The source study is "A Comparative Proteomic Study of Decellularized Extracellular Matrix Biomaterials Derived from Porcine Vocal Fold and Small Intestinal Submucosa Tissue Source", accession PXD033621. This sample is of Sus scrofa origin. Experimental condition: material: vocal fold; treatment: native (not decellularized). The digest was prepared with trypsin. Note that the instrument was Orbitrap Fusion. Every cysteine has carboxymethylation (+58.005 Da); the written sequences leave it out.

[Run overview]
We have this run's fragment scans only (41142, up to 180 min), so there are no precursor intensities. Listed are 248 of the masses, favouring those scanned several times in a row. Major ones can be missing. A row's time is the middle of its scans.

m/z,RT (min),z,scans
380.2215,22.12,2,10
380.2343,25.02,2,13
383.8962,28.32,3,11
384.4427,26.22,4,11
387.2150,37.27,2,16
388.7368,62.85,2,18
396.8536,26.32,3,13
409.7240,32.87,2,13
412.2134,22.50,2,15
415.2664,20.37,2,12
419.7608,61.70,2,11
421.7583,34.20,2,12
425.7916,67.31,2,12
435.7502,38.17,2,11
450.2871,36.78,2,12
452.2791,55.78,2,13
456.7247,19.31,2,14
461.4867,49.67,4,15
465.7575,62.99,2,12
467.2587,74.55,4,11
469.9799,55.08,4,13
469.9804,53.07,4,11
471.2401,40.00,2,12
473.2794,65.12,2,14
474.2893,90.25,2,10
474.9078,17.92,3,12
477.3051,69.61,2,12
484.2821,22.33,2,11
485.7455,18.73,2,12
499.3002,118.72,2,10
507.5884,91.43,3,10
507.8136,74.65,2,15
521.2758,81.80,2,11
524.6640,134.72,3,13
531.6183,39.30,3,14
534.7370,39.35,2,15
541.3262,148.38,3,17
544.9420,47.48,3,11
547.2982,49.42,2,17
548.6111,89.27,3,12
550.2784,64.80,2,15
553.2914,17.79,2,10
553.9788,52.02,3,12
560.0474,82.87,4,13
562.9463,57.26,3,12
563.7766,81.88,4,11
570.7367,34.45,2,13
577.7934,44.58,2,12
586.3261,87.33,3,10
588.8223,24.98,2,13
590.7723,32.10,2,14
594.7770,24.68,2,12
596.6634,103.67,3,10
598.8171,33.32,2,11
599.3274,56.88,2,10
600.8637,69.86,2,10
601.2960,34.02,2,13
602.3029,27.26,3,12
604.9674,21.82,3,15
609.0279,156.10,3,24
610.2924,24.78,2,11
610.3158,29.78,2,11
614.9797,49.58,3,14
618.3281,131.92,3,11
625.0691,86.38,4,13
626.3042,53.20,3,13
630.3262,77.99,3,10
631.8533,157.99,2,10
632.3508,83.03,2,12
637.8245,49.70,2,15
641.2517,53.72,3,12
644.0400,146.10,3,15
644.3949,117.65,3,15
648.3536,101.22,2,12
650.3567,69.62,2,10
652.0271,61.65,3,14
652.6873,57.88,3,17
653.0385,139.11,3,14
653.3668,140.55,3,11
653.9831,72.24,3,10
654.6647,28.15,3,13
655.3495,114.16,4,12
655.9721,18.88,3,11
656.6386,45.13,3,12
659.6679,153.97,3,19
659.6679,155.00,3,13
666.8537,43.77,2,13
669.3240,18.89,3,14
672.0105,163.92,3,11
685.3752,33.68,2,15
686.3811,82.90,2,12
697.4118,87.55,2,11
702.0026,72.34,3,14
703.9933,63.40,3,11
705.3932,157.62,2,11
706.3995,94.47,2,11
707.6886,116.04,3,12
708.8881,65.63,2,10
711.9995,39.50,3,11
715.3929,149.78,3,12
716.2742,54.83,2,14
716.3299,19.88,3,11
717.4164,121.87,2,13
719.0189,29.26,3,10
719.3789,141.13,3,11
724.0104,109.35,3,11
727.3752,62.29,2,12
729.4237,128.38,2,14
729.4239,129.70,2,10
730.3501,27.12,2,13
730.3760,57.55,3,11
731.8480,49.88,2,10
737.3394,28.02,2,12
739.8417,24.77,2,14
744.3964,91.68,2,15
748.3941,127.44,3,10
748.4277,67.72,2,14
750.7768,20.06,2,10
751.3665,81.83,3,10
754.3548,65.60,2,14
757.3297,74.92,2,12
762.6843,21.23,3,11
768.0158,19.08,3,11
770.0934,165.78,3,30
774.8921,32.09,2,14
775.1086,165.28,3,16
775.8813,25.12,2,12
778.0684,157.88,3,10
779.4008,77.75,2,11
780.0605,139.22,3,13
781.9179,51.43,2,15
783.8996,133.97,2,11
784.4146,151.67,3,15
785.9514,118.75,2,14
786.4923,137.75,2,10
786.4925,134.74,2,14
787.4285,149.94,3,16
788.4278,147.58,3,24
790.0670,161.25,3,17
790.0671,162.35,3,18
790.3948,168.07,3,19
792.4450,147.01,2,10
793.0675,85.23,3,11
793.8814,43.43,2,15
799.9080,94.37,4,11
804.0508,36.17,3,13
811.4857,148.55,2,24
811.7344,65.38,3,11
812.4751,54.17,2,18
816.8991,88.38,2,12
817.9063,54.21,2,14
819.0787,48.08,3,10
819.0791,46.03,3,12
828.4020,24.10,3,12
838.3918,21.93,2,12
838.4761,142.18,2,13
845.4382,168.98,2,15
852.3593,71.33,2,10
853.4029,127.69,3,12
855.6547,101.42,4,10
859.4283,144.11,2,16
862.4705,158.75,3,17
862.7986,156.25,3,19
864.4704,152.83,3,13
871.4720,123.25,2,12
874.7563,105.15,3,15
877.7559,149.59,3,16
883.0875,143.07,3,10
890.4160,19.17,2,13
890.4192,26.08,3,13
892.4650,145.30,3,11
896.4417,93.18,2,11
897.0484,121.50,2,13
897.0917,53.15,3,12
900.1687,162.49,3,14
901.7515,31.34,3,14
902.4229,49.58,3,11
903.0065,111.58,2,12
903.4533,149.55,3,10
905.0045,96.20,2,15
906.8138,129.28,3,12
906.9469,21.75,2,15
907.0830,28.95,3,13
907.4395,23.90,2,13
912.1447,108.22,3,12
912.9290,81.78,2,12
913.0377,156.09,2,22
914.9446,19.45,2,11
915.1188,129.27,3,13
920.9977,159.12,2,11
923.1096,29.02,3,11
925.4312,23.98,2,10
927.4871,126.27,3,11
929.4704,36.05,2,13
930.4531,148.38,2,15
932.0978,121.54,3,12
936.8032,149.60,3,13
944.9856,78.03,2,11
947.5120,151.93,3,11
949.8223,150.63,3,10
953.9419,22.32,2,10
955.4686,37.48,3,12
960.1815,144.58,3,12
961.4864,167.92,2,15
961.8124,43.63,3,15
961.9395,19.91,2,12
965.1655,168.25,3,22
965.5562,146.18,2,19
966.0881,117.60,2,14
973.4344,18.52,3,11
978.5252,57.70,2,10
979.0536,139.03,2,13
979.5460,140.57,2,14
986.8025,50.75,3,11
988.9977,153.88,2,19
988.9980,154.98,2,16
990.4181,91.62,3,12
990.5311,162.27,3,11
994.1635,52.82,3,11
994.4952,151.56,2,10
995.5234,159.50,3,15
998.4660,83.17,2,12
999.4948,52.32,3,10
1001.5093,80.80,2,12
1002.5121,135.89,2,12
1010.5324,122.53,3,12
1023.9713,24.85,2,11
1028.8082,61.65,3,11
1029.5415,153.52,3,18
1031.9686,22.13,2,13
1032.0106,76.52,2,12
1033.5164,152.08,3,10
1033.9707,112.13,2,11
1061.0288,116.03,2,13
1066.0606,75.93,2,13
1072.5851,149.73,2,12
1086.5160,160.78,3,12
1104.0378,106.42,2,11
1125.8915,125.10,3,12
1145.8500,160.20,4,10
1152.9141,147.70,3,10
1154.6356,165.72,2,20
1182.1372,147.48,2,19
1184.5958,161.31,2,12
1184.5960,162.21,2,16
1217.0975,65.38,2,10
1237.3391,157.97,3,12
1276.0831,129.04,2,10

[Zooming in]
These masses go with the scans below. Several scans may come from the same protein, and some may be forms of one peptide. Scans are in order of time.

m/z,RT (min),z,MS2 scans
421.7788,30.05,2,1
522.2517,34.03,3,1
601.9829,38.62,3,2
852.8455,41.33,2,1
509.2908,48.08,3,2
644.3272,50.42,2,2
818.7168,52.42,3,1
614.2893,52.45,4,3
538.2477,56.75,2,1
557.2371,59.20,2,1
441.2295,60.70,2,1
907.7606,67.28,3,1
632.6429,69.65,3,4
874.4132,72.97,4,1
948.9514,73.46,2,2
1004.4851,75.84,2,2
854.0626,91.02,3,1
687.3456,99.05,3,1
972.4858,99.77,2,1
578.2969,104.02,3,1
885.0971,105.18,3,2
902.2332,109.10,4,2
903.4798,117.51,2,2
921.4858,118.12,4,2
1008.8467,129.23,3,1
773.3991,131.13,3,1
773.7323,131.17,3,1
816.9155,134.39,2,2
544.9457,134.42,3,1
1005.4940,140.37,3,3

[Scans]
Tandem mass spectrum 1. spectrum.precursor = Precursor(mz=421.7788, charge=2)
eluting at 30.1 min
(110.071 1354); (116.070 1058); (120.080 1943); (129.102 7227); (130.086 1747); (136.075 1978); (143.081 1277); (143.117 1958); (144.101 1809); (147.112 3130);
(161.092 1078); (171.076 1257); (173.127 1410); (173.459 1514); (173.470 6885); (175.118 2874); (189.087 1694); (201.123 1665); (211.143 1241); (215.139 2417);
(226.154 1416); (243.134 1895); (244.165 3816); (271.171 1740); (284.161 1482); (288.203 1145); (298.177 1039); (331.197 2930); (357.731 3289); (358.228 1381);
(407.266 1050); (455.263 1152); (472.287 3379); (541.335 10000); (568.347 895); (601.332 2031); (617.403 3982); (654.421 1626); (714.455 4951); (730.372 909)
Peak labels: 147.112 = y1 | 407.266 = y3 | 617.403 = y5 | 714.455 = y6 | 357.731 = y6^2+ | 226.154 = b2 | 129.102 = y1-H2O | 130.086 = y1-NH3 | 455.263 = int. PPIF | 568.347 = int. PPIFL | 120.080 = F immonium
Putative peptide: KPPIFLK
P(correct): 0.55
Could also be: KPPLFLK (confidence 0.30)
Source protein: Fumarylacetoacetase-like C-terminal domain-containing protein (A0A8D0YUC4)

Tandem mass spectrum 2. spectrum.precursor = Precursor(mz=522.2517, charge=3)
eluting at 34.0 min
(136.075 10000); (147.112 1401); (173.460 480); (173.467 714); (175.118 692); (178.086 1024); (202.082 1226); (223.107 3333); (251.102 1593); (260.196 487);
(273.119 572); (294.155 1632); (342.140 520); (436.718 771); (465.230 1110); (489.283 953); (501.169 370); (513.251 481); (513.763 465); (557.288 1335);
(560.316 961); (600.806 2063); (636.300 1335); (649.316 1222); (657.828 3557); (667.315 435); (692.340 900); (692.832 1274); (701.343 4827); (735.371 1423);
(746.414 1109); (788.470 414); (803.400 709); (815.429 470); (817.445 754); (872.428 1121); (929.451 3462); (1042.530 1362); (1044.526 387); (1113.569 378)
Peak labels: 147.112 = y1 | 260.196 = y2 | 735.371 = y6 | 872.428 = y7 | 436.718 = y7^2+ | 1042.530 = y9 | 1113.569 = y10 | 557.288 = y10^2+ | 600.806 = y11^2+ | 657.828 = y12^2+ | 701.343 = y13^2+ | 251.102 = b2 | 636.300 = b6 | 929.451 = b9 | 465.230 = b9^2+ | 649.316 = y12-NH3^2+ | 692.340 = y13-H2O^2+ | 692.832 = y13-NH3^2+ | 223.107 = a2 | 202.082 = int. SN | 273.119 = int. NSA | 294.155 = int. GHV | 136.075 = Y immonium
Putative peptide: YSNSALGHVNCTIK
P(correct): 0.99
Source protein: Reticulon (RTN4, A0A8D1UIZ3)

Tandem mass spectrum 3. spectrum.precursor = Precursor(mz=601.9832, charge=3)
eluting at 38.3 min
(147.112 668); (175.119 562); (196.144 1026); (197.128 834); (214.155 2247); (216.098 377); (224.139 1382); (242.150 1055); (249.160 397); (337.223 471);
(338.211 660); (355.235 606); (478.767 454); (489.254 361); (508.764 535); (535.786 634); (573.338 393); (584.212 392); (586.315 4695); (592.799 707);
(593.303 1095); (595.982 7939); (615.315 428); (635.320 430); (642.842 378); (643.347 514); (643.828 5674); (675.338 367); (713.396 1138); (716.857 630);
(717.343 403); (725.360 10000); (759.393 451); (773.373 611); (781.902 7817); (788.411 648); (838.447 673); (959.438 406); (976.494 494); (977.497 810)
Peak labels: 175.119 = y1 | 713.396 = y7 | 478.767 = y9^2+ | 535.786 = y10^2+ | 586.315 = y11^2+ | 643.828 = y12^2+ | 725.360 = y13^2+ | 781.902 = y14^2+ | 838.447 = y15^2+ | 242.150 = b2 | 355.235 = b3 | 635.320 = y12-NH3^2+ | 224.139 = b2-H2O | 337.223 = b3-H2O | 338.211 = b3-NH3 | 615.315 = b5-H2O | 717.343 = b6-NH3 | 214.155 = a2 | 595.982 = precursor-H2O^3+ | 197.128 = int. VP | 216.098 = int. TN
Putative peptide: QLIYS(+27.99)TNSRPTGVPSR
P(correct): 0.90
Source protein: Ig-like domain-containing protein (A0A8D0NS20)

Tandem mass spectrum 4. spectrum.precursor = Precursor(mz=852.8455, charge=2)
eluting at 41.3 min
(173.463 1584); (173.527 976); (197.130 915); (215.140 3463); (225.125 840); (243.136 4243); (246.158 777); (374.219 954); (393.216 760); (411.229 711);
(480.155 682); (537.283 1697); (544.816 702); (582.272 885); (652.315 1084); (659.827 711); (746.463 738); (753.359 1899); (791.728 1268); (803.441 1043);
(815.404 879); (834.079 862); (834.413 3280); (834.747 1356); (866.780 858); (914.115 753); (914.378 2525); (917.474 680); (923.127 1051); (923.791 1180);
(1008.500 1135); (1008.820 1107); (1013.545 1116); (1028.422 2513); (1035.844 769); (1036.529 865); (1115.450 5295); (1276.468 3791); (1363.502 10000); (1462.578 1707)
Peak labels: 246.158 = y2 | 374.219 = y3 | 537.283 = y4 | 652.315 = y5 | 753.359 = y6 | 914.378 = y7 | 1028.422 = y8 | 1115.450 = y9 | 1276.468 = y10 | 1363.502 = y11 | 1462.578 = y12 | 243.136 = b2 | 225.125 = b2-H2O | 411.229 = b4-H2O | 215.140 = a2
Putative peptide: ELVSCSNCTDYQAR
P(correct): 0.99
Source protein: Serine--tRNA ligase, cytoplasmic (SARS1, A0A287BJI6)

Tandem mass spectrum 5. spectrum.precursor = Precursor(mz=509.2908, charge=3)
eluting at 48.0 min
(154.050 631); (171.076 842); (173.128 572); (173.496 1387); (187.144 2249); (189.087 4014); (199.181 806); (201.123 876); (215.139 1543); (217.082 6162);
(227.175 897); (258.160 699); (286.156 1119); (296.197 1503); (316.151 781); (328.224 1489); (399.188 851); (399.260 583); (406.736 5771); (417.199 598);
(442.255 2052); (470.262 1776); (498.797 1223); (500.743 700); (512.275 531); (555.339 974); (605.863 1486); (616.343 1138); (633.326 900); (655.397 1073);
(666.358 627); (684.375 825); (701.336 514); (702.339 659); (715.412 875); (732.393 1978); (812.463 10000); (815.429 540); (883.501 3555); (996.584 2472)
Peak labels: 616.343 = y5 | 715.412 = y6 | 812.463 = y7 | 406.736 = y7^2+ | 883.501 = y8 | 442.255 = y8^2+ | 996.584 = y9 | 498.797 = y9^2+ | 555.339 = y10^2+ | 605.863 = y11^2+ | 655.397 = y12^2+ | 217.082 = b2 | 316.151 = b3 | 417.199 = b4 | 399.188 = b4-H2O | 512.275 = b5-H2O | 189.087 = a2 | 173.128 = int. VT-CO | 187.144 = int. TI-CO | 199.181 = int. IL-CO | 201.123 = int. VT | 215.139 = int. TI | 227.175 = int. IL | 328.224 = int. TIL | 399.260 = int. TILA | 666.358 = int. PVTRPD
Putative peptide: SEVTILAPVTRPDK
P(correct): 0.99
Source protein: Fumarylacetoacetase-like C-terminal domain-containing protein (A0A8D0YUC4)

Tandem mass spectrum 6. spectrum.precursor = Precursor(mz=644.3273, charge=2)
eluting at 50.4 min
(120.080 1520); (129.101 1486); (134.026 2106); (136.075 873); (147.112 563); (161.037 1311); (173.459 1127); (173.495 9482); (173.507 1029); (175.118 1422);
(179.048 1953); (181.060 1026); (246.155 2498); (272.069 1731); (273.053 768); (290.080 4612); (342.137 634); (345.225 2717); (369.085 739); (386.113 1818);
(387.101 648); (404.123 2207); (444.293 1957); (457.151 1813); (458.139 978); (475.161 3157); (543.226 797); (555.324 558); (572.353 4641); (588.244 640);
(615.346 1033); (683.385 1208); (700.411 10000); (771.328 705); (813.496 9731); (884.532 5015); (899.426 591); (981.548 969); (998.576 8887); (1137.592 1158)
Peak labels: 175.118 = y1 | 246.155 = y2 | 345.225 = y3 | 444.293 = y4 | 572.353 = y5 | 700.411 = y6 | 813.496 = y7 | 884.532 = y8 | 998.576 = y9 | 290.080 = b2 | 404.123 = b3 | 475.161 = b4 | 588.244 = b5 | 555.324 = y5-NH3 | 683.385 = y6-NH3 | 981.548 = y9-NH3 | 272.069 = b2-H2O | 273.053 = b2-NH3 | 386.113 = b3-H2O | 387.101 = b3-NH3 | 457.151 = b4-H2O | 458.139 = b4-NH3 | 134.026 = a1
Putative peptide: CQNALQQVVAR
P(correct): 0.99
Source protein: Glutamine--fructose-6-phosphate aminotransferase [isomerizing] 1 (GFPT1, A0A8D0SAU1)

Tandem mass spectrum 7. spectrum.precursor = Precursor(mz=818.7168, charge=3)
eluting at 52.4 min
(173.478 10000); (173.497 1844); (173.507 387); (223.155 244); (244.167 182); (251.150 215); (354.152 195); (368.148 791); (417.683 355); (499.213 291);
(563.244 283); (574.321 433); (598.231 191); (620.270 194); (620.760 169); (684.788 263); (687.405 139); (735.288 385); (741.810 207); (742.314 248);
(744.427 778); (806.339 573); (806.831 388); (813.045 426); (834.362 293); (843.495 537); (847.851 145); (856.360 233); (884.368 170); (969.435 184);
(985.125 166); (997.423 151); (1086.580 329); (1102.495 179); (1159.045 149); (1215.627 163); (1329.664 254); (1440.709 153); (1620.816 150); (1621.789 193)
Peak labels: 574.321 = y5 | 687.405 = y6 | 744.427 = y7 | 843.495 = y8 | 1086.580 = y10 | 1215.627 = y11 | 1329.664 = y12 | 1102.495 = y19^2+ | 1159.045 = y20^2+ | 251.150 = b2 | 598.231 = b5 | 735.288 = b6 | 368.148 = b6^2+ | 834.362 = b7 | 417.683 = b7^2+ | 997.423 = b8 | 499.213 = b8^2+ | 563.244 = b9^2+ | 620.270 = b10^2+ | 684.788 = b11^2+ | 741.810 = b12^2+ | 806.339 = b13^2+ | 884.368 = b15^2+ | 969.435 = b17^2+ | 1440.709 = y13-NH3 | 223.155 = a2 | 813.045 = precursor-NH3^3+ | 742.314 = b12^2+ isotope
Putative peptide: HIDCAHVYQNENEVGLGLQEK
P(correct): 0.99
Source protein: Aldo-keto reductase family 1 member B1 (AKR1B1, P80276)

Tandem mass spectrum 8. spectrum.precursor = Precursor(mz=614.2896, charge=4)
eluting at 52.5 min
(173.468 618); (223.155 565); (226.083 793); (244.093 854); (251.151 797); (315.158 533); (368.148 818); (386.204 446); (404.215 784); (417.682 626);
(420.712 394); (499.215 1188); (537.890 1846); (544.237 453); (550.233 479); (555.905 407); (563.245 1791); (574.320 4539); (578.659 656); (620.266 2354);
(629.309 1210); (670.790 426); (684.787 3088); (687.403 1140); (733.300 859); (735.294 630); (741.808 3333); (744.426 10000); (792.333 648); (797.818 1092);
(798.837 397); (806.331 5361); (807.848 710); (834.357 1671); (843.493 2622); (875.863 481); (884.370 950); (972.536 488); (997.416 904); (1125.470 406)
Same neutral mass as scan 7, at another charge and at about the same time. The peaks in common include that scan's b11^2+, b12^2+, b13^2+, b15^2+, y5, y6, y7 and y8.
Peak labels: 404.215 = y3 | 574.320 = y5 | 687.403 = y6 | 744.426 = y7 | 843.493 = y8 | 972.536 = y9 | 251.151 = b2 | 735.294 = b6 | 368.148 = b6^2+ | 834.357 = b7 | 417.682 = b7^2+ | 997.416 = b8 | 499.215 = b8^2+ | 1125.470 = b9 | 563.245 = b9^2+ | 620.266 = b10^2+ | 684.787 = b11^2+ | 741.808 = b12^2+ | 806.331 = b13^2+ | 537.890 = b13^3+ | 884.370 = b15^2+ | 386.204 = y3-H2O | 733.300 = b12-NH3^2+ | 797.818 = b13-NH3^2+ | 875.863 = b15-NH3^2+ | 223.155 = a2 | 226.083 = int. NE-H2O | 244.093 = int. NE
Putative peptide: HIDCAHVYQNENEVGLGLQEK
P(correct): 0.99
Source protein: Aldo-keto reductase family 1 member B1 (AKR1B1, P80276)

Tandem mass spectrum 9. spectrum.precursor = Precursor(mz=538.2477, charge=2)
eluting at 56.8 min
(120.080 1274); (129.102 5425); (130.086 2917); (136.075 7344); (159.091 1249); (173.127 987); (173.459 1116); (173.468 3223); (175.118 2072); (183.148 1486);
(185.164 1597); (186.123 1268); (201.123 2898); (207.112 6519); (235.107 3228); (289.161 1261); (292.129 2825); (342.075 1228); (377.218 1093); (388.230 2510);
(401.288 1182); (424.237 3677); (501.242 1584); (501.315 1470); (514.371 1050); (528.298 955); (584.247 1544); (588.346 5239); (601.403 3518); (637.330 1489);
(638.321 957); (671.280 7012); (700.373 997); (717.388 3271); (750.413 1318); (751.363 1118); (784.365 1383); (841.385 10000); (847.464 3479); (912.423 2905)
Peak labels: 175.118 = y1 | 584.247 = y4 | 671.280 = y5 | 784.365 = y6 | 841.385 = y7 | 912.423 = y8 | 235.107 = b2 | 292.129 = b3 | 207.112 = a2 | 173.127 = int. LS-CO | 201.123 = int. LS | 120.080 = F immonium | 136.075 = Y immonium
Putative peptide: YAGLSTCFR
P(correct): 0.99
Source protein: Serine--tRNA ligase, cytoplasmic (SARS1, A0A287BJI6)

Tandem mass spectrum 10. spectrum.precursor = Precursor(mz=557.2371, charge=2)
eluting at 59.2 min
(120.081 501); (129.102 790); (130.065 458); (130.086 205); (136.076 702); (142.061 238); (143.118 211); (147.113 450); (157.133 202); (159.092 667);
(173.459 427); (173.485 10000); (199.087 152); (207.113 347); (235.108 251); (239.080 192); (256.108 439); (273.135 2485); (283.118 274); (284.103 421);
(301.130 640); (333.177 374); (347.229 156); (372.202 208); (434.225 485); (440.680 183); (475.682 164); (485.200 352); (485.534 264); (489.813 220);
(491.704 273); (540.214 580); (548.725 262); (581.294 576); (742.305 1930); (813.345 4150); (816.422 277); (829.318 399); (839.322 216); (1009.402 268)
Peak labels: 147.113 = y1 | 333.177 = y3 | 434.225 = y4 | 581.294 = y5 | 742.305 = y6 | 813.345 = y7 | 301.130 = b2 | 129.102 = y1-H2O | 130.086 = y1-NH3 | 491.704 = y8-NH3^2+ | 283.118 = b2-H2O | 284.103 = b2-NH3 | 273.135 = a2 | 548.725 = precursor-NH3^2+ | 120.081 = F immonium | 159.092 = W immonium
Putative peptide: NWACFTGEK
P(correct): 0.99
Source protein: Dipeptidyl peptidase 1 (CTSC, A0A8D1G0R0)

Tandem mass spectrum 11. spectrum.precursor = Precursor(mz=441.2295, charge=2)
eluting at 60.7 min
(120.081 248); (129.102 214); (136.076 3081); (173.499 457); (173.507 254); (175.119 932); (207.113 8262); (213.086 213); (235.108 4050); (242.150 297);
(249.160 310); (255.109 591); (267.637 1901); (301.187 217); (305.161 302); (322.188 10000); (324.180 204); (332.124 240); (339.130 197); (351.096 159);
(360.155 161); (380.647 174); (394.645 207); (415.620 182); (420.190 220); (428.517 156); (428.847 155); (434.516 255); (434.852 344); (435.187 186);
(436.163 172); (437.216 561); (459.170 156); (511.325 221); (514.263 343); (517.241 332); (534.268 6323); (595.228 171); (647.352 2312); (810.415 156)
Peak labels: 175.119 = y1 | 322.188 = y2 | 437.216 = y3 | 534.268 = y4 | 267.637 = y4^2+ | 647.352 = y5 | 324.180 = y5^2+ | 810.415 = y6 | 235.108 = b2 | 305.161 = y2-NH3 | 420.190 = y3-NH3 | 517.241 = y4-NH3 | 207.113 = a2 | 213.086 = int. PD | 360.155 = int. PDF | 120.081 = F immonium | 136.076 = Y immonium
Putative peptide: AYLPDFR
P(correct): 0.99
Source protein: GDP-L-fucose synthase (GFUS, A0A5G2R675)

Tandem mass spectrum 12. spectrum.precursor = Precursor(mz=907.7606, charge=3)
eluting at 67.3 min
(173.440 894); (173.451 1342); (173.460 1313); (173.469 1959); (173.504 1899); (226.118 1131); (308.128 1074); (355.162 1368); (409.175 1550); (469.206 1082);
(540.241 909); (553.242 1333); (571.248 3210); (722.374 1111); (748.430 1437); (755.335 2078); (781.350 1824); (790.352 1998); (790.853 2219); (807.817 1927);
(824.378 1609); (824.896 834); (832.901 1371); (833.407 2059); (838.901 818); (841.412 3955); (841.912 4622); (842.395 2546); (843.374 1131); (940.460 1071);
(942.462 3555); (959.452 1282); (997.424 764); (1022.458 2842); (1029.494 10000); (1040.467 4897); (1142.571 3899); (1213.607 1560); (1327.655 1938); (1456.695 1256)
Peak labels: 308.128 = y2 | 409.175 = y3 | 722.374 = y6 | 942.462 = y8 | 1029.494 = y9 | 1142.571 = y10 | 1213.607 = y11 | 1327.655 = y12 | 1456.695 = y13 | 841.412 = y15^2+ | 940.460 = y17^2+ | 571.248 = b6 | 755.335 = b8 | 1040.467 = b11 | 790.352 = b16^2+ | 832.901 = y15-NH3^2+ | 553.242 = b6-H2O | 1022.458 = b11-H2O | 781.350 = b16-H2O^2+ | 226.118 = int. PQ | 355.162 = int. PQE | 469.206 = int. PQEN | 540.241 = int. PQENA | 790.853 = b16^2+ isotope | 833.407 = y15-NH3^2+ isotope | 841.912 = y15^2+ isotope
Putative peptide: TSHSGTPSSPTPQENAISGYSLLTCK
P(correct): 0.99
Source protein: Kallikrein B1 (A0A8D1EK82)

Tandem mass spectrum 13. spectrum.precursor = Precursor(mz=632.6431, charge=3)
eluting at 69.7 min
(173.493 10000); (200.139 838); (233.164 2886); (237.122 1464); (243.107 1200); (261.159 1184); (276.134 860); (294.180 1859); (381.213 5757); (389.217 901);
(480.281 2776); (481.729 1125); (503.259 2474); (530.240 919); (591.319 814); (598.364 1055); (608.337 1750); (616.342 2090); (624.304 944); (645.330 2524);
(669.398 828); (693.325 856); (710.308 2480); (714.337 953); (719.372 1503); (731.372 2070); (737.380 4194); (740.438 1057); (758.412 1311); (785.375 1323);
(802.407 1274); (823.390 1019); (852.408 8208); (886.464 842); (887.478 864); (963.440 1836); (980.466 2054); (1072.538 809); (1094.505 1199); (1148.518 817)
Peak labels: 294.180 = y2 | 381.213 = y3 | 480.281 = y4 | 608.337 = y5 | 737.380 = y6 | 852.408 = y7 | 980.466 = y8 | 1094.505 = y9 | 261.159 = b2 | 389.217 = b3 | 503.259 = b4 | 616.342 = b5 | 731.372 = b6 | 802.407 = b7 | 719.372 = y6-H2O | 963.440 = y8-NH3 | 481.729 = y8-H2O^2+ | 1148.518 = y10-NH3 | 714.337 = b6-NH3 | 785.375 = b7-NH3 | 233.164 = a2 | 243.107 = int. QN | 276.134 = int. FQ
Putative peptide: IFQNLDANQDEQVSFK
P(correct): 0.99
Source protein: Protein S100-A12 (S100A12, P80310)

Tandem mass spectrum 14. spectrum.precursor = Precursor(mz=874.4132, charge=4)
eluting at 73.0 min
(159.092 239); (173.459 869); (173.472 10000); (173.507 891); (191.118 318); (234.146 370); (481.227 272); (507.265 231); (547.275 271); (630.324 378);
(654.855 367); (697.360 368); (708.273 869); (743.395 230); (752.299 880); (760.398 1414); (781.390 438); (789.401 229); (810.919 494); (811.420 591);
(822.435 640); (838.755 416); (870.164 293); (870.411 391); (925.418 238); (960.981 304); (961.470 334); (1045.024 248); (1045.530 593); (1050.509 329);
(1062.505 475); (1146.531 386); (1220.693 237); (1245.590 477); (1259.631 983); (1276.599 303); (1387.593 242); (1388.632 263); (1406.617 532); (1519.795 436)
Peak labels: 234.146 = y2 | 547.275 = y5 | 781.390 = y7 | 1519.795 = y14 | 760.398 = y14^2+ | 507.265 = y14^3+ | 810.919 = y15^2+ | 960.981 = y17^2+ | 1045.024 = y19^2+ | 1146.531 = b10 | 1245.590 = b11 | 1406.617 = b12 | 191.118 = a2 | 870.164 = precursor-NH3^4+ | 159.092 = W immonium | 811.420 = y15^2+ isotope | 870.411 = precursor-NH3^4+ isotope | 1045.530 = y19^2+ isotope
Putative peptide: AFQFVETHGEVCPANWTPDSPTIKPHPTDSK
P(correct): 0.90
Source protein: Thioredoxin-dependent peroxide reductase, mitochondrial (PRDX3, A0A8D1EPU4)

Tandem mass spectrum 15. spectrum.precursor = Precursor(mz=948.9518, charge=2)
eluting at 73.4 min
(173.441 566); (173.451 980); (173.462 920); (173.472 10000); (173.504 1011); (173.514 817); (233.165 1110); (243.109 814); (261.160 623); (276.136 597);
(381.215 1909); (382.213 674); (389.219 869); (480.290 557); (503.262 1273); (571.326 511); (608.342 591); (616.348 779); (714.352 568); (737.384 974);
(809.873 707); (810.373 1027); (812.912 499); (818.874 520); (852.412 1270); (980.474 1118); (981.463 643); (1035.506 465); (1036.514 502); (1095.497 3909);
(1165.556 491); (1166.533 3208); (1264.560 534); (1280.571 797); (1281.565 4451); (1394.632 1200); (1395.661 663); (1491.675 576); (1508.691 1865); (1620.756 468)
Compared with scan 13, the neutral mass is about 0.98 Da heavier. Shared peaks include that scan's b3, b4, b5, y3, y5, y6, y7 and y8. Shifted by that mass: that scan's y9 to 1095.497.
Peak labels: 381.215 = y3 | 608.342 = y5 | 737.384 = y6 | 852.412 = y7 | 980.474 = y8 | 1095.497 = y9 | 1166.533 = y10 | 1281.565 = y11 | 1394.632 = y12 | 1508.691 = y13 | 818.874 = y14^2+ | 261.160 = b2 | 389.219 = b3 | 503.262 = b4 | 616.348 = b5 | 1491.675 = y13-NH3 | 809.873 = y14-H2O^2+ | 810.373 = y14-NH3^2+ | 714.352 = b6-NH3 | 233.165 = a2 | 243.109 = int. QN | 276.136 = int. FQ
Putative peptide: IFQNLDAN(+0.98)QDEQVSFK
P(correct): 0.90
Could also be: IFQNLDANQ(+0.98)DEQVSFK (confidence 0.10)
Source protein: Protein S100-A12 (S100A12, P80310)

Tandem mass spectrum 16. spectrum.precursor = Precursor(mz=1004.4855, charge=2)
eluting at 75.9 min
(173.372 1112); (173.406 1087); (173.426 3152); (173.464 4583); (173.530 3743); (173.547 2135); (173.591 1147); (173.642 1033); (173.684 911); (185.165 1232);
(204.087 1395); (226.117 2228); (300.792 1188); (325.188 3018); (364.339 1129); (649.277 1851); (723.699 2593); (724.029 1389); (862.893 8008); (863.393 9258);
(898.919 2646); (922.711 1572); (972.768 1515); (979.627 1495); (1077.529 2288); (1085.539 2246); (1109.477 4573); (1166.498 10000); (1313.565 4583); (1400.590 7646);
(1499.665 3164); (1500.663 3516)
Peak labels: 649.277 = y5 | 1109.477 = y9 | 1166.498 = y10 | 1313.565 = y11 | 1400.590 = y12 | 1499.665 = y13 | 862.893 = y15^2+ | 185.165 = a2 | 226.117 = int. PQ | 325.188 = int. PQV | 863.393 = y15^2+ isotope | 1500.663 = y13 isotope
Putative peptide: VLAPQVSFGPEYASEEER
P(correct): 0.90
Source protein: Ribosyldihydronicotinamide dehydrogenase [quinone] (A0A8D1NHF7)

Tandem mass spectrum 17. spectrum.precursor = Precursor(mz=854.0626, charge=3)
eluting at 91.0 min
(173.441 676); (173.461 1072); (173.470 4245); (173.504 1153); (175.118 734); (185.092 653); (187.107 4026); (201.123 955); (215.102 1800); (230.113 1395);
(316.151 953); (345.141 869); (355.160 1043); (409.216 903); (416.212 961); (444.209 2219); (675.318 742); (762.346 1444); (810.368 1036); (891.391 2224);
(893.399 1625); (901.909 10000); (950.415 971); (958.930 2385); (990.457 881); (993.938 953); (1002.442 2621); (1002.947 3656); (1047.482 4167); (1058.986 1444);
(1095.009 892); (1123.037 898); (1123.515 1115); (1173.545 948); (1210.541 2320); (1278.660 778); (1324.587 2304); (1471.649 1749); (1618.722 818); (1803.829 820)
Peak labels: 175.118 = y1 | 409.216 = y3 | 675.318 = y5 | 762.346 = y6 | 891.391 = y7 | 990.457 = y8 | 1047.482 = y9 | 1210.541 = y10 | 1324.587 = y11 | 1471.649 = y12 | 1618.722 = y13 | 901.909 = y15^2+ | 958.930 = y16^2+ | 1002.442 = y17^2+ | 1058.986 = y18^2+ | 1173.545 = y21^2+ | 215.102 = b2 | 316.151 = b3 | 444.209 = b5 | 893.399 = y15-NH3^2+ | 950.415 = y16-NH3^2+ | 993.938 = y17-NH3^2+ | 355.160 = b4-H2O | 1002.947 = b19-H2O^2+ | 187.107 = a2 | 416.212 = a5 | 185.092 = int. PS | 201.123 = int. VT | 230.113 = int. TGA
Putative peptide: DVTGALSNPSFFNYGVESHEAYR
P(correct): 0.99
Source protein: Ribosyldihydronicotinamide dehydrogenase [quinone] (A0A8D1NHF7)

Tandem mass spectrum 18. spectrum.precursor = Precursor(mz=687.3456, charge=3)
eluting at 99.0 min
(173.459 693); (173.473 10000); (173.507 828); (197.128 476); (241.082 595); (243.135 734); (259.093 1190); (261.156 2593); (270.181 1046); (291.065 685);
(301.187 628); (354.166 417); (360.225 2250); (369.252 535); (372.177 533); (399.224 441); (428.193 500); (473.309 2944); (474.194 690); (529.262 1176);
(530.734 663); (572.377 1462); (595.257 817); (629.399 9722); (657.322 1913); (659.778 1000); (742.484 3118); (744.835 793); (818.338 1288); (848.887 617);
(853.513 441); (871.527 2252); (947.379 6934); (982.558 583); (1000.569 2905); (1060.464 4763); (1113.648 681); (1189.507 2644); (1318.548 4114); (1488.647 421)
Peak labels: 261.156 = y2 | 360.225 = y3 | 473.309 = y4 | 572.377 = y5 | 629.399 = y6 | 742.484 = y7 | 871.527 = y8 | 1000.569 = y9 | 1113.648 = y10 | 529.262 = b5 | 657.322 = b6 | 818.338 = b7 | 947.379 = b8 | 474.194 = b8^2+ | 1060.464 = b9 | 530.734 = b9^2+ | 1189.507 = b10 | 595.257 = b10^2+ | 1318.548 = b11 | 659.778 = b11^2+ | 1488.647 = b13 | 744.835 = b13^2+ | 853.513 = y8-H2O | 982.558 = y9-H2O | 241.082 = int. EE-H2O | 243.135 = int. EI | 259.093 = int. EE | 270.181 = int. LGV | 291.065 = int. CE | 354.166 = int. EIE-H2O | 369.252 = int. GVIV | 372.177 = int. EIE | 399.224 = int. ELGV
Putative peptide: KGDEVQCEIEELGVIVNK
P(correct): 0.99
Source protein: Fumarylacetoacetase-like C-terminal domain-containing protein (A0A8D0YUC4)

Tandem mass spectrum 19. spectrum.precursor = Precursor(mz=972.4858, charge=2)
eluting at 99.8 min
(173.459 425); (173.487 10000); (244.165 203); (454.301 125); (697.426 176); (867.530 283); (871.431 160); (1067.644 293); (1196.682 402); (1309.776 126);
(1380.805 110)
Peak labels: 244.165 = y2 | 454.301 = y4 | 697.426 = y7 | 867.530 = y9 | 1067.644 = y11 | 1196.682 = y12 | 1309.776 = y13 | 1380.805 = y14
Putative peptide: GTDECAIESIAVAATPIPK
P(correct): 0.90
Source protein: Dipeptidyl peptidase 1 (CTSC, A0A8D1G0R0)

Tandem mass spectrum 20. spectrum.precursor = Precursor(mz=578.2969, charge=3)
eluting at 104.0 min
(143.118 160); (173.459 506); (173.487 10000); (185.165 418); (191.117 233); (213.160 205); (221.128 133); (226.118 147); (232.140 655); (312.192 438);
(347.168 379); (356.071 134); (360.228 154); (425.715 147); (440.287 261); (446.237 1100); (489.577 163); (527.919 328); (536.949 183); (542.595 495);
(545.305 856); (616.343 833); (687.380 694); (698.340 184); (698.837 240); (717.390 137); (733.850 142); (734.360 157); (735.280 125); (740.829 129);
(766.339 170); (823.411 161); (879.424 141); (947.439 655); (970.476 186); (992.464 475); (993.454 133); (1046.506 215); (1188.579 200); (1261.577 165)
Peak labels: 232.140 = y2 | 347.168 = y3 | 446.237 = y4 | 545.305 = y5 | 616.343 = y6 | 687.380 = y7 | 213.160 = b2 | 360.228 = b3 | 717.390 = b6 | 947.439 = b8 | 1046.506 = b9 | 1188.579 = b11 | 185.165 = a2
Putative peptide: VIFLEDDDVAAVVDGR
P(correct): 0.99
Source protein: Glutamine--fructose-6-phosphate aminotransferase [isomerizing] 1 (GFPT1, A0A8D0SAU1)

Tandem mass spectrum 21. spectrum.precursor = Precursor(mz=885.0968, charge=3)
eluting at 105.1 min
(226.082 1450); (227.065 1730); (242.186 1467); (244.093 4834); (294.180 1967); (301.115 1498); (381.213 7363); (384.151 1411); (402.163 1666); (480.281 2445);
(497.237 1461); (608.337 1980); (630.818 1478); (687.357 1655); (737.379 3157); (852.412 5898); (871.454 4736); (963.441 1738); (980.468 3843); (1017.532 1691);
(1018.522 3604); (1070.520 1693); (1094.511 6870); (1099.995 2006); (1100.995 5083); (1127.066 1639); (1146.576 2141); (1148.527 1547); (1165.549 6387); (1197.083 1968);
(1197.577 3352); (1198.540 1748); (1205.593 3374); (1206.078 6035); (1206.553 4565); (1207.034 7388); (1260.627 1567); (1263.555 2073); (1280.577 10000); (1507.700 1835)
Compared with scan 13, this peptide measures about 757.36 Da heavier. Shared peaks include that scan's y2, y3, y4, y5, y6, y7, y8 and y9. Moved by the same mass: that scan's b2 to 1018.522 (b9 here), b3 to 1146.576 (b10 here), b4 to 1260.627 (b11 here).
Peak labels: 294.180 = y2 | 381.213 = y3 | 480.281 = y4 | 608.337 = y5 | 737.379 = y6 | 852.412 = y7 | 980.468 = y8 | 1094.511 = y9 | 1165.549 = y10 | 1280.577 = y11 | 1507.700 = y13 | 1205.593 = y21^2+ | 244.093 = b2 | 301.115 = b3 | 402.163 = b4 | 871.454 = b8 | 1018.522 = b9 | 1146.576 = b10 | 1260.627 = b11 | 630.818 = b11^2+ | 687.357 = b12^2+ | 963.441 = y8-NH3 | 1148.527 = y10-NH3 | 1263.555 = y11-NH3 | 1197.083 = y21-NH3^2+ | 226.082 = b2-H2O | 227.065 = b2-NH3 | 384.151 = b4-H2O | 497.237 = b5-H2O | 242.186 = int. KI | 1197.577 = y21-NH3^2+ isotope
Putative peptide: DQGTIDKIFQNLDANQDEQVSFK
P(correct): 0.99
Source protein: Protein S100-A12 (S100A12, P80310)

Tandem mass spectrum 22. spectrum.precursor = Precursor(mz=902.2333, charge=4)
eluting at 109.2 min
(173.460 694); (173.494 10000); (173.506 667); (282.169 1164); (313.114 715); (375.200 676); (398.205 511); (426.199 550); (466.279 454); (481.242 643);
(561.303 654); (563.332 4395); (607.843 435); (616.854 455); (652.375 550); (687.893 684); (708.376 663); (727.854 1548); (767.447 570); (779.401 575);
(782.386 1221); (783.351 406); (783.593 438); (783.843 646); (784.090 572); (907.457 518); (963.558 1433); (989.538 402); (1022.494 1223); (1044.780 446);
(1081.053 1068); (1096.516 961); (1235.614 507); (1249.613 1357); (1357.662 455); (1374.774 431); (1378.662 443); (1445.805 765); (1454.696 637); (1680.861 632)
Peak labels: 466.279 = y4 | 563.332 = y5 | 282.169 = y5^2+ | 1357.662 = y12 | 1680.861 = y15 | 1081.053 = y21^2+ | 767.447 = b9 | 963.558 = b11 | 616.854 = b14^2+ | 652.375 = b15^2+ | 1374.774 = b16 | 687.893 = b16^2+ | 1445.805 = b17 | 907.457 = y8-NH3 | 607.843 = b14-H2O^2+ | 481.242 = int. PSPAGA
Putative peptide: KPAAGLSAAPVPTAAAAPSPAGAPLLDFGNDFVPPPPR
P(correct): 0.90
Source protein: Reticulon (RTN4, A0A8D1UIZ3)

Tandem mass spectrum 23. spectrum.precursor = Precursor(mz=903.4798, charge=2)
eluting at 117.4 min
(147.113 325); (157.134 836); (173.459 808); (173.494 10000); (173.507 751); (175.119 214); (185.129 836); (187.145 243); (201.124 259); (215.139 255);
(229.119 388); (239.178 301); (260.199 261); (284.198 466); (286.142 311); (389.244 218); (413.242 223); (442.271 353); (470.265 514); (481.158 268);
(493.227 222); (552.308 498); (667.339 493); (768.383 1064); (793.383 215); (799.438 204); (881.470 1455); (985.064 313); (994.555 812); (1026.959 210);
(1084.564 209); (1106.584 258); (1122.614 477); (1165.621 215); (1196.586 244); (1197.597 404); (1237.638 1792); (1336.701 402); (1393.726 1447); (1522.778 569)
Peak labels: 147.113 = y1 | 260.199 = y2 | 389.244 = y3 | 552.308 = y4 | 667.339 = y5 | 768.383 = y6 | 881.470 = y7 | 994.555 = y8 | 1122.614 = y9 | 1237.638 = y10 | 1336.701 = y11 | 1393.726 = y12 | 1522.778 = y13 | 185.129 = b2 | 284.198 = b3 | 413.242 = b4 | 470.265 = b5 | 157.134 = a2 | 442.271 = a5 | 187.145 = int. LT-CO | 201.124 = int. VE-CO | 215.139 = int. LT | 229.119 = int. VE | 286.142 = int. VEG
Putative peptide: ALVEGVDQLLTDYEIK
P(correct): 0.99
Source protein: Complement component C5 (Q6VPV1)

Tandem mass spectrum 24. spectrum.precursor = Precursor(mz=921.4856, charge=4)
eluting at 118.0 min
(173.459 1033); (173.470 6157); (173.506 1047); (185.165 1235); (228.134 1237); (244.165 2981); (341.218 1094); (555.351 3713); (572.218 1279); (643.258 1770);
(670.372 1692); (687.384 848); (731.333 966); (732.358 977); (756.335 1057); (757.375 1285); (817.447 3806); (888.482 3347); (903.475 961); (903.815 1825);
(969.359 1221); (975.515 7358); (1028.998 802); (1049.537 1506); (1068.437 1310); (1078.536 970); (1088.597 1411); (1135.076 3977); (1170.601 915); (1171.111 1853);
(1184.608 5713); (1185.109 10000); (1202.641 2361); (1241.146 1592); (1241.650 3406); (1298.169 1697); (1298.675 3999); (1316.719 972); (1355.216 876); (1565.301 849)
Peak labels: 244.165 = y2 | 555.351 = y5 | 670.372 = y6 | 817.447 = y7 | 888.482 = y8 | 975.515 = y9 | 1088.597 = y10 | 1202.641 = y11 | 341.218 = b3 | 687.384 = b6 | 1049.537 = b20^2+ | 1135.076 = b23^2+ | 1184.608 = b24^2+ | 1241.146 = b25^2+ | 1298.169 = b26^2+ | 903.475 = b27^3+ | 185.165 = a2 | 228.134 = int. VQ | 903.815 = b27^3+ isotope | 1185.109 = b24^2+ isotope | 1241.650 = b25^2+ isotope | 1298.675 = b26^2+ isotope
Putative peptide: LVQFQAPHLTGPHLGLESGN(+0.98)GGGVINLSAFDPTLPK
P(correct): 0.90
Source protein: Fumarylacetoacetase-like C-terminal domain-containing protein (A0A8D0YUC4)

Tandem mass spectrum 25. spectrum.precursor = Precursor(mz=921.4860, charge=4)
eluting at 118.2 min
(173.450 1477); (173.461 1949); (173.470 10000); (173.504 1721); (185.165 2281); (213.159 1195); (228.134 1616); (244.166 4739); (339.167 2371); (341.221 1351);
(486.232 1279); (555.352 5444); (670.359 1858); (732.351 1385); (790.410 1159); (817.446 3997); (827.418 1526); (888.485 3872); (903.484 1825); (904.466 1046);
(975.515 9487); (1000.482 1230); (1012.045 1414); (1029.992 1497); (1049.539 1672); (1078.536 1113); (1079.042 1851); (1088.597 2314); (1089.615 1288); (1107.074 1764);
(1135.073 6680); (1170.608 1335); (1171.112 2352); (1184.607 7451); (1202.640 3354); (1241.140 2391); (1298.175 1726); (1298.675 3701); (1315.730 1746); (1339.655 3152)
The same precursor as scan 24 and at about the same time. The peaks in common include scan 24's b27^3+, y2, y5, y7, y8, y9, y10 and y11.
Peak labels: 244.166 = y2 | 555.352 = y5 | 817.446 = y7 | 888.485 = y8 | 975.515 = y9 | 1088.597 = y10 | 1202.640 = y11 | 1315.730 = y12 | 213.159 = b2 | 341.221 = b3 | 1049.539 = b20^2+ | 1135.073 = b23^2+ | 1184.607 = b24^2+ | 1241.140 = b25^2+ | 1298.175 = b26^2+ | 903.484 = b27^3+ | 670.359 = b6-NH3 | 904.466 = b8-NH3 | 185.165 = a2 | 228.134 = int. VQ | 1298.675 = b26^2+ isotope
Putative peptide: LVQFQAPHLTGPHLGLESGN(+0.98)GGGVINLSAFDPTLPK
P(correct): 0.70
Could also be: anything else (confidence 0.30)
Source protein: Fumarylacetoacetase-like C-terminal domain-containing protein (A0A8D0YUC4), if the peptide is right

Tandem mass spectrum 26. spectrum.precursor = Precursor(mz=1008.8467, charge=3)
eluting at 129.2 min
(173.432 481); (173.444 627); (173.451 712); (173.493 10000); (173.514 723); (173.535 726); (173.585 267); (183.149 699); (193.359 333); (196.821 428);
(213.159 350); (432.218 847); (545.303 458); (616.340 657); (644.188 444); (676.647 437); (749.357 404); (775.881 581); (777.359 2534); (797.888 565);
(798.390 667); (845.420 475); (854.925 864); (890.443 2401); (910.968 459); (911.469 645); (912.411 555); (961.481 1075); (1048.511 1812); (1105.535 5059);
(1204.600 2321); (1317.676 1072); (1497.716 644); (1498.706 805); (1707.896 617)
Peak labels: 432.218 = y3 | 545.303 = y4 | 616.340 = y5 | 777.359 = y6 | 890.443 = y7 | 961.481 = y8 | 1048.511 = y9 | 1105.535 = y10 | 1204.600 = y11 | 1317.676 = y12 | 1497.716 = b13 | 749.357 = b13^2+ | 797.888 = b14^2+ | 910.968 = b16^2+ | 845.420 = b15-H2O^2+ | 213.159 = int. IV | 798.390 = b14^2+ isotope | 911.469 = b16^2+ isotope | 1498.706 = b13 isotope
Putative peptide: ELLTEFGYKGEETPIIVGSALCALEQR
P(correct): 0.90
Source protein: Elongation factor Tu (A0A4X1UAP2)

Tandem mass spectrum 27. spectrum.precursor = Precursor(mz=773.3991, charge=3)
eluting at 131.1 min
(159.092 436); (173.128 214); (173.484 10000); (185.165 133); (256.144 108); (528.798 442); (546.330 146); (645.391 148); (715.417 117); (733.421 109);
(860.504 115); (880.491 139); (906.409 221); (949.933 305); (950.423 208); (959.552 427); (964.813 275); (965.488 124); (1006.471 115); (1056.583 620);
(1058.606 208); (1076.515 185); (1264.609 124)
Peak labels: 546.330 = y5 | 645.391 = y6 | 1056.583 = y9 | 528.798 = y9^2+ | 1076.515 = b11 | 185.165 = a2 | 159.092 = W immonium
Putative peptide: IVGGTDSFLGEWPWQVSLQAK
P(correct): 0.60
Could also be: anything else (confidence 0.40)
Source protein: Kallikrein B1 (A0A8D1EK82), if the peptide is right

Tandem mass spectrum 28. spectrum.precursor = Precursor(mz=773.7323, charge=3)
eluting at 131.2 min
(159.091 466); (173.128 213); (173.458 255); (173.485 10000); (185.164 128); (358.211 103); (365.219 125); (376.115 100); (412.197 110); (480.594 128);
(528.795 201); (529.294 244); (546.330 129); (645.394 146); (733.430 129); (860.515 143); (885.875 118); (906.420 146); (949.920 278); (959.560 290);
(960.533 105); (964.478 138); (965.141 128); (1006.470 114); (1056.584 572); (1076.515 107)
Peak labels: 546.330 = y5 | 645.394 = y6 | 1056.584 = y9 | 528.795 = y9^2+ | 529.294 = y5-NH3 | 185.164 = a2 | 159.091 = W immonium
Putative peptide: IVGGTDSFLGEWPWQVSLQAK at M+1
P(correct): 0.60
Could also be: anything else (confidence 0.40)
Source protein: Kallikrein B1 (A0A8D1EK82), if the peptide is right

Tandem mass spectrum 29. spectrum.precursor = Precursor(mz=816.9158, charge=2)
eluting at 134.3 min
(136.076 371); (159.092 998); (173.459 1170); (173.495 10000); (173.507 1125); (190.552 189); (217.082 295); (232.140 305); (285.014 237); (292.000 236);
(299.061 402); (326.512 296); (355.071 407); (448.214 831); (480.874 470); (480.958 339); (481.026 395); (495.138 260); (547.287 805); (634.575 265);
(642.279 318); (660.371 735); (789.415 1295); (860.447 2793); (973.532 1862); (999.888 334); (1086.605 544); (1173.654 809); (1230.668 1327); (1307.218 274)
Peak labels: 232.140 = y2 | 448.214 = y4 | 547.287 = y5 | 660.371 = y6 | 789.415 = y7 | 860.447 = y8 | 973.532 = y9 | 1086.605 = y10 | 1173.654 = y11 | 1230.668 = y12 | 217.082 = b2 | 159.092 = W immonium
Putative peptide: SEWGSLLAELVSEGR
P(correct): 0.99
Source protein: ATP-dependent 6-phosphofructokinase (A0A480PMR5)

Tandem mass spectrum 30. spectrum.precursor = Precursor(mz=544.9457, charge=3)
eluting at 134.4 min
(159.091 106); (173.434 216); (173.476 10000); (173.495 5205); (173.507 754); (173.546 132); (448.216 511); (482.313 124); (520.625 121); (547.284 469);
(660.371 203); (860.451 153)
The same neutral mass as scan 29, at another charge and at about the same time. The peaks in common include that scan's y4, y5, y6 and y8.
Peak labels: 448.216 = y4 | 547.284 = y5 | 660.371 = y6 | 860.451 = y8 | 159.091 = W immonium
Putative peptide: SEWGSLLAELVSEGR
P(correct): 0.90
Source protein: ATP-dependent 6-phosphofructokinase (A0A480PMR5)

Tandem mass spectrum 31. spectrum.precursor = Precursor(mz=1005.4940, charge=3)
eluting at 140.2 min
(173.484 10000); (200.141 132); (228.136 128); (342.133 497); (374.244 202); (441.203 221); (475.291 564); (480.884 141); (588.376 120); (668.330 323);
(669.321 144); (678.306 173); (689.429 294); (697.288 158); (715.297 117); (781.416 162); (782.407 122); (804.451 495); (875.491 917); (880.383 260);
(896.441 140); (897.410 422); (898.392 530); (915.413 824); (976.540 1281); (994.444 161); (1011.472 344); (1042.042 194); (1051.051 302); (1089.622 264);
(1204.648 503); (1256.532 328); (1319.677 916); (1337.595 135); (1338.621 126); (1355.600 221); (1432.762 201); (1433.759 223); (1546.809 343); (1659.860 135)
Peak labels: 374.244 = y3 | 475.291 = y4 | 588.376 = y5 | 689.429 = y6 | 804.451 = y7 | 875.491 = y8 | 976.540 = y9 | 1089.622 = y10 | 1204.648 = y11 | 1319.677 = y12 | 1432.762 = y13 | 1546.809 = y14 | 715.297 = b7 | 915.413 = b9 | 1256.532 = b12 | 1355.600 = b13 | 1042.042 = y19-NH3^2+ | 697.288 = b7-H2O | 897.410 = b9-H2O | 898.392 = b9-NH3 | 994.444 = b10-H2O | 1337.595 = b13-H2O | 200.141 = int. LN-CO | 228.136 = int. LN | 342.133 = int. PED | 441.203 = int. PEDV | 668.330 = int. PEDVLN | 1433.759 = y13 isotope
Putative peptide: EAVGNDESLPEDVLNLDDLTADTLTNLK
P(correct): 0.99
Source protein: Serine--tRNA ligase, cytoplasmic (SARS1, A0A287BJI6)

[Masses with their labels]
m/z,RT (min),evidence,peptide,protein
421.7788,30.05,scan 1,KPPIFLK (I or L uncertain),Fumarylacetoacetase-like C-terminal domain-containing protein (A0A8D0YUC4)
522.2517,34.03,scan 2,YSNSALGHVNCTIK,RTN4
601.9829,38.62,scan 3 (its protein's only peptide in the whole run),QLIYS(+27.99)TNSRPTGVPSR,Ig-like domain-containing protein (A0A8D0NS20) (rests on one peptide)
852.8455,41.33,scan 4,ELVSCSNCTDYQAR,SARS1
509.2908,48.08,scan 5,SEVTILAPVTRPDK,Fumarylacetoacetase-like C-terminal domain-containing protein (A0A8D0YUC4)
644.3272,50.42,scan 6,CQNALQQVVAR,GFPT1
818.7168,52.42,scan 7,HIDCAHVYQNENEVGLGLQEK,AKR1B1
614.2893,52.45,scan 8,HIDCAHVYQNENEVGLGLQEK,AKR1B1
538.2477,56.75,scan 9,YAGLSTCFR,SARS1
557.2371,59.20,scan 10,NWACFTGEK,CTSC
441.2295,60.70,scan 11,AYLPDFR,GFUS
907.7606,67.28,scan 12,TSHSGTPSSPTPQENAISGYSLLTCK,Kallikrein B1 (A0A8D1EK82)
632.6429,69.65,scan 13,IFQNLDANQDEQVSFK,S100A12
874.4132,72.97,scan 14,AFQFVETHGEVCPANWTPDSPTIKPHPTDSK,PRDX3
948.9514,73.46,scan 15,IFQNLDAN(+0.98)QDEQVSFK (site uncertain),S100A12
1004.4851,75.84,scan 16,VLAPQVSFGPEYASEEER,Ribosyldihydronicotinamide dehydrogenase [quinone] (A0A8D1NHF7)
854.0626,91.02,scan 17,DVTGALSNPSFFNYGVESHEAYR,Ribosyldihydronicotinamide dehydrogenase [quinone] (A0A8D1NHF7)
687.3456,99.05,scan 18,KGDEVQCEIEELGVIVNK,Fumarylacetoacetase-like C-terminal domain-containing protein (A0A8D0YUC4)
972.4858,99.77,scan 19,GTDECAIESIAVAATPIPK,CTSC
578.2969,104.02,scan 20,VIFLEDDDVAAVVDGR,GFPT1
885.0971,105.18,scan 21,DQGTIDKIFQNLDANQDEQVSFK,S100A12
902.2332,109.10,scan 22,KPAAGLSAAPVPTAAAAPSPAGAPLLDFGNDFVPPPPR,RTN4
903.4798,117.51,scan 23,ALVEGVDQLLTDYEIK,Complement component C5 (Q6VPV1)
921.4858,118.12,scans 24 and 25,LVQFQAPHLTGPHLGLESGN(+0.98)GGGVINLSAFDPTLPK,Fumarylacetoacetase-like C-terminal domain-containing protein (A0A8D0YUC4)
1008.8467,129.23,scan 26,ELLTEFGYKGEETPIIVGSALCALEQR,Elongation factor Tu (A0A4X1UAP2)
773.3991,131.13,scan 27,IVGGTDSFLGEWPWQVSLQAK (uncertain),"Kallikrein B1 (A0A8D1EK82), if the peptide is right"
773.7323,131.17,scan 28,IVGGTDSFLGEWPWQVSLQAK at M+1 (uncertain),"Kallikrein B1 (A0A8D1EK82), if the peptide is right"
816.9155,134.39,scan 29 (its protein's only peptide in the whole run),SEWGSLLAELVSEGR,ATP-dependent 6-phosphofructokinase (A0A480PMR5) (rests on one peptide)
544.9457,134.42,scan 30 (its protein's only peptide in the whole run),SEWGSLLAELVSEGR,ATP-dependent 6-phosphofructokinase (A0A480PMR5) (rests on one peptide)
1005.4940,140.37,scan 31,EAVGNDESLPEDVLNLDDLTADTLTNLK,SARS1

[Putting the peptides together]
- Scans 1, 5, 18 and 24: 4 peptides of Fumarylacetoacetase-like C-terminal domain-containing protein (A0A8D0YUC4). These scans cover residues 28-63, 93-106 and 305-329 of its 331 residues. Scan 25 may belong here too.
- Scans 2 and 22: 2 peptides of Reticulon (RTN4, A0A8D1UIZ3). These scans cover residues 60-97 and 1098-1111 of its 1199 residues.
- Scans 4, 9 and 31: 3 peptides of Serine--tRNA ligase, cytoplasmic (SARS1, A0A287BJI6). These scans cover residues 72-99, 294-302 and 391-404 of its 537 residues.
- Scans 6 and 20: 2 peptides of Glutamine--fructose-6-phosphate aminotransferase [isomerizing] 1 (GFPT1, A0A8D0SAU1). These scans cover residues 291-306 and 620-630 of its 704 residues.
- Scans 10 and 19: 2 peptides of Dipeptidyl peptidase 1 (CTSC, A0A8D1G0R0). These scans cover residues 133-141 and 444-462 of its 463 residues.
- Scans 13, 15 and 21: 2 peptides of Protein S100-A12 (S100A12, P80310). These scans cover residues 50-72 of its 92 residues.
- Scans 16 and 17: 2 peptides of Ribosyldihydronicotinamide dehydrogenase [quinone] (A0A8D1NHF7). These scans cover residues 55-77 and 184-201 of its 231 residues.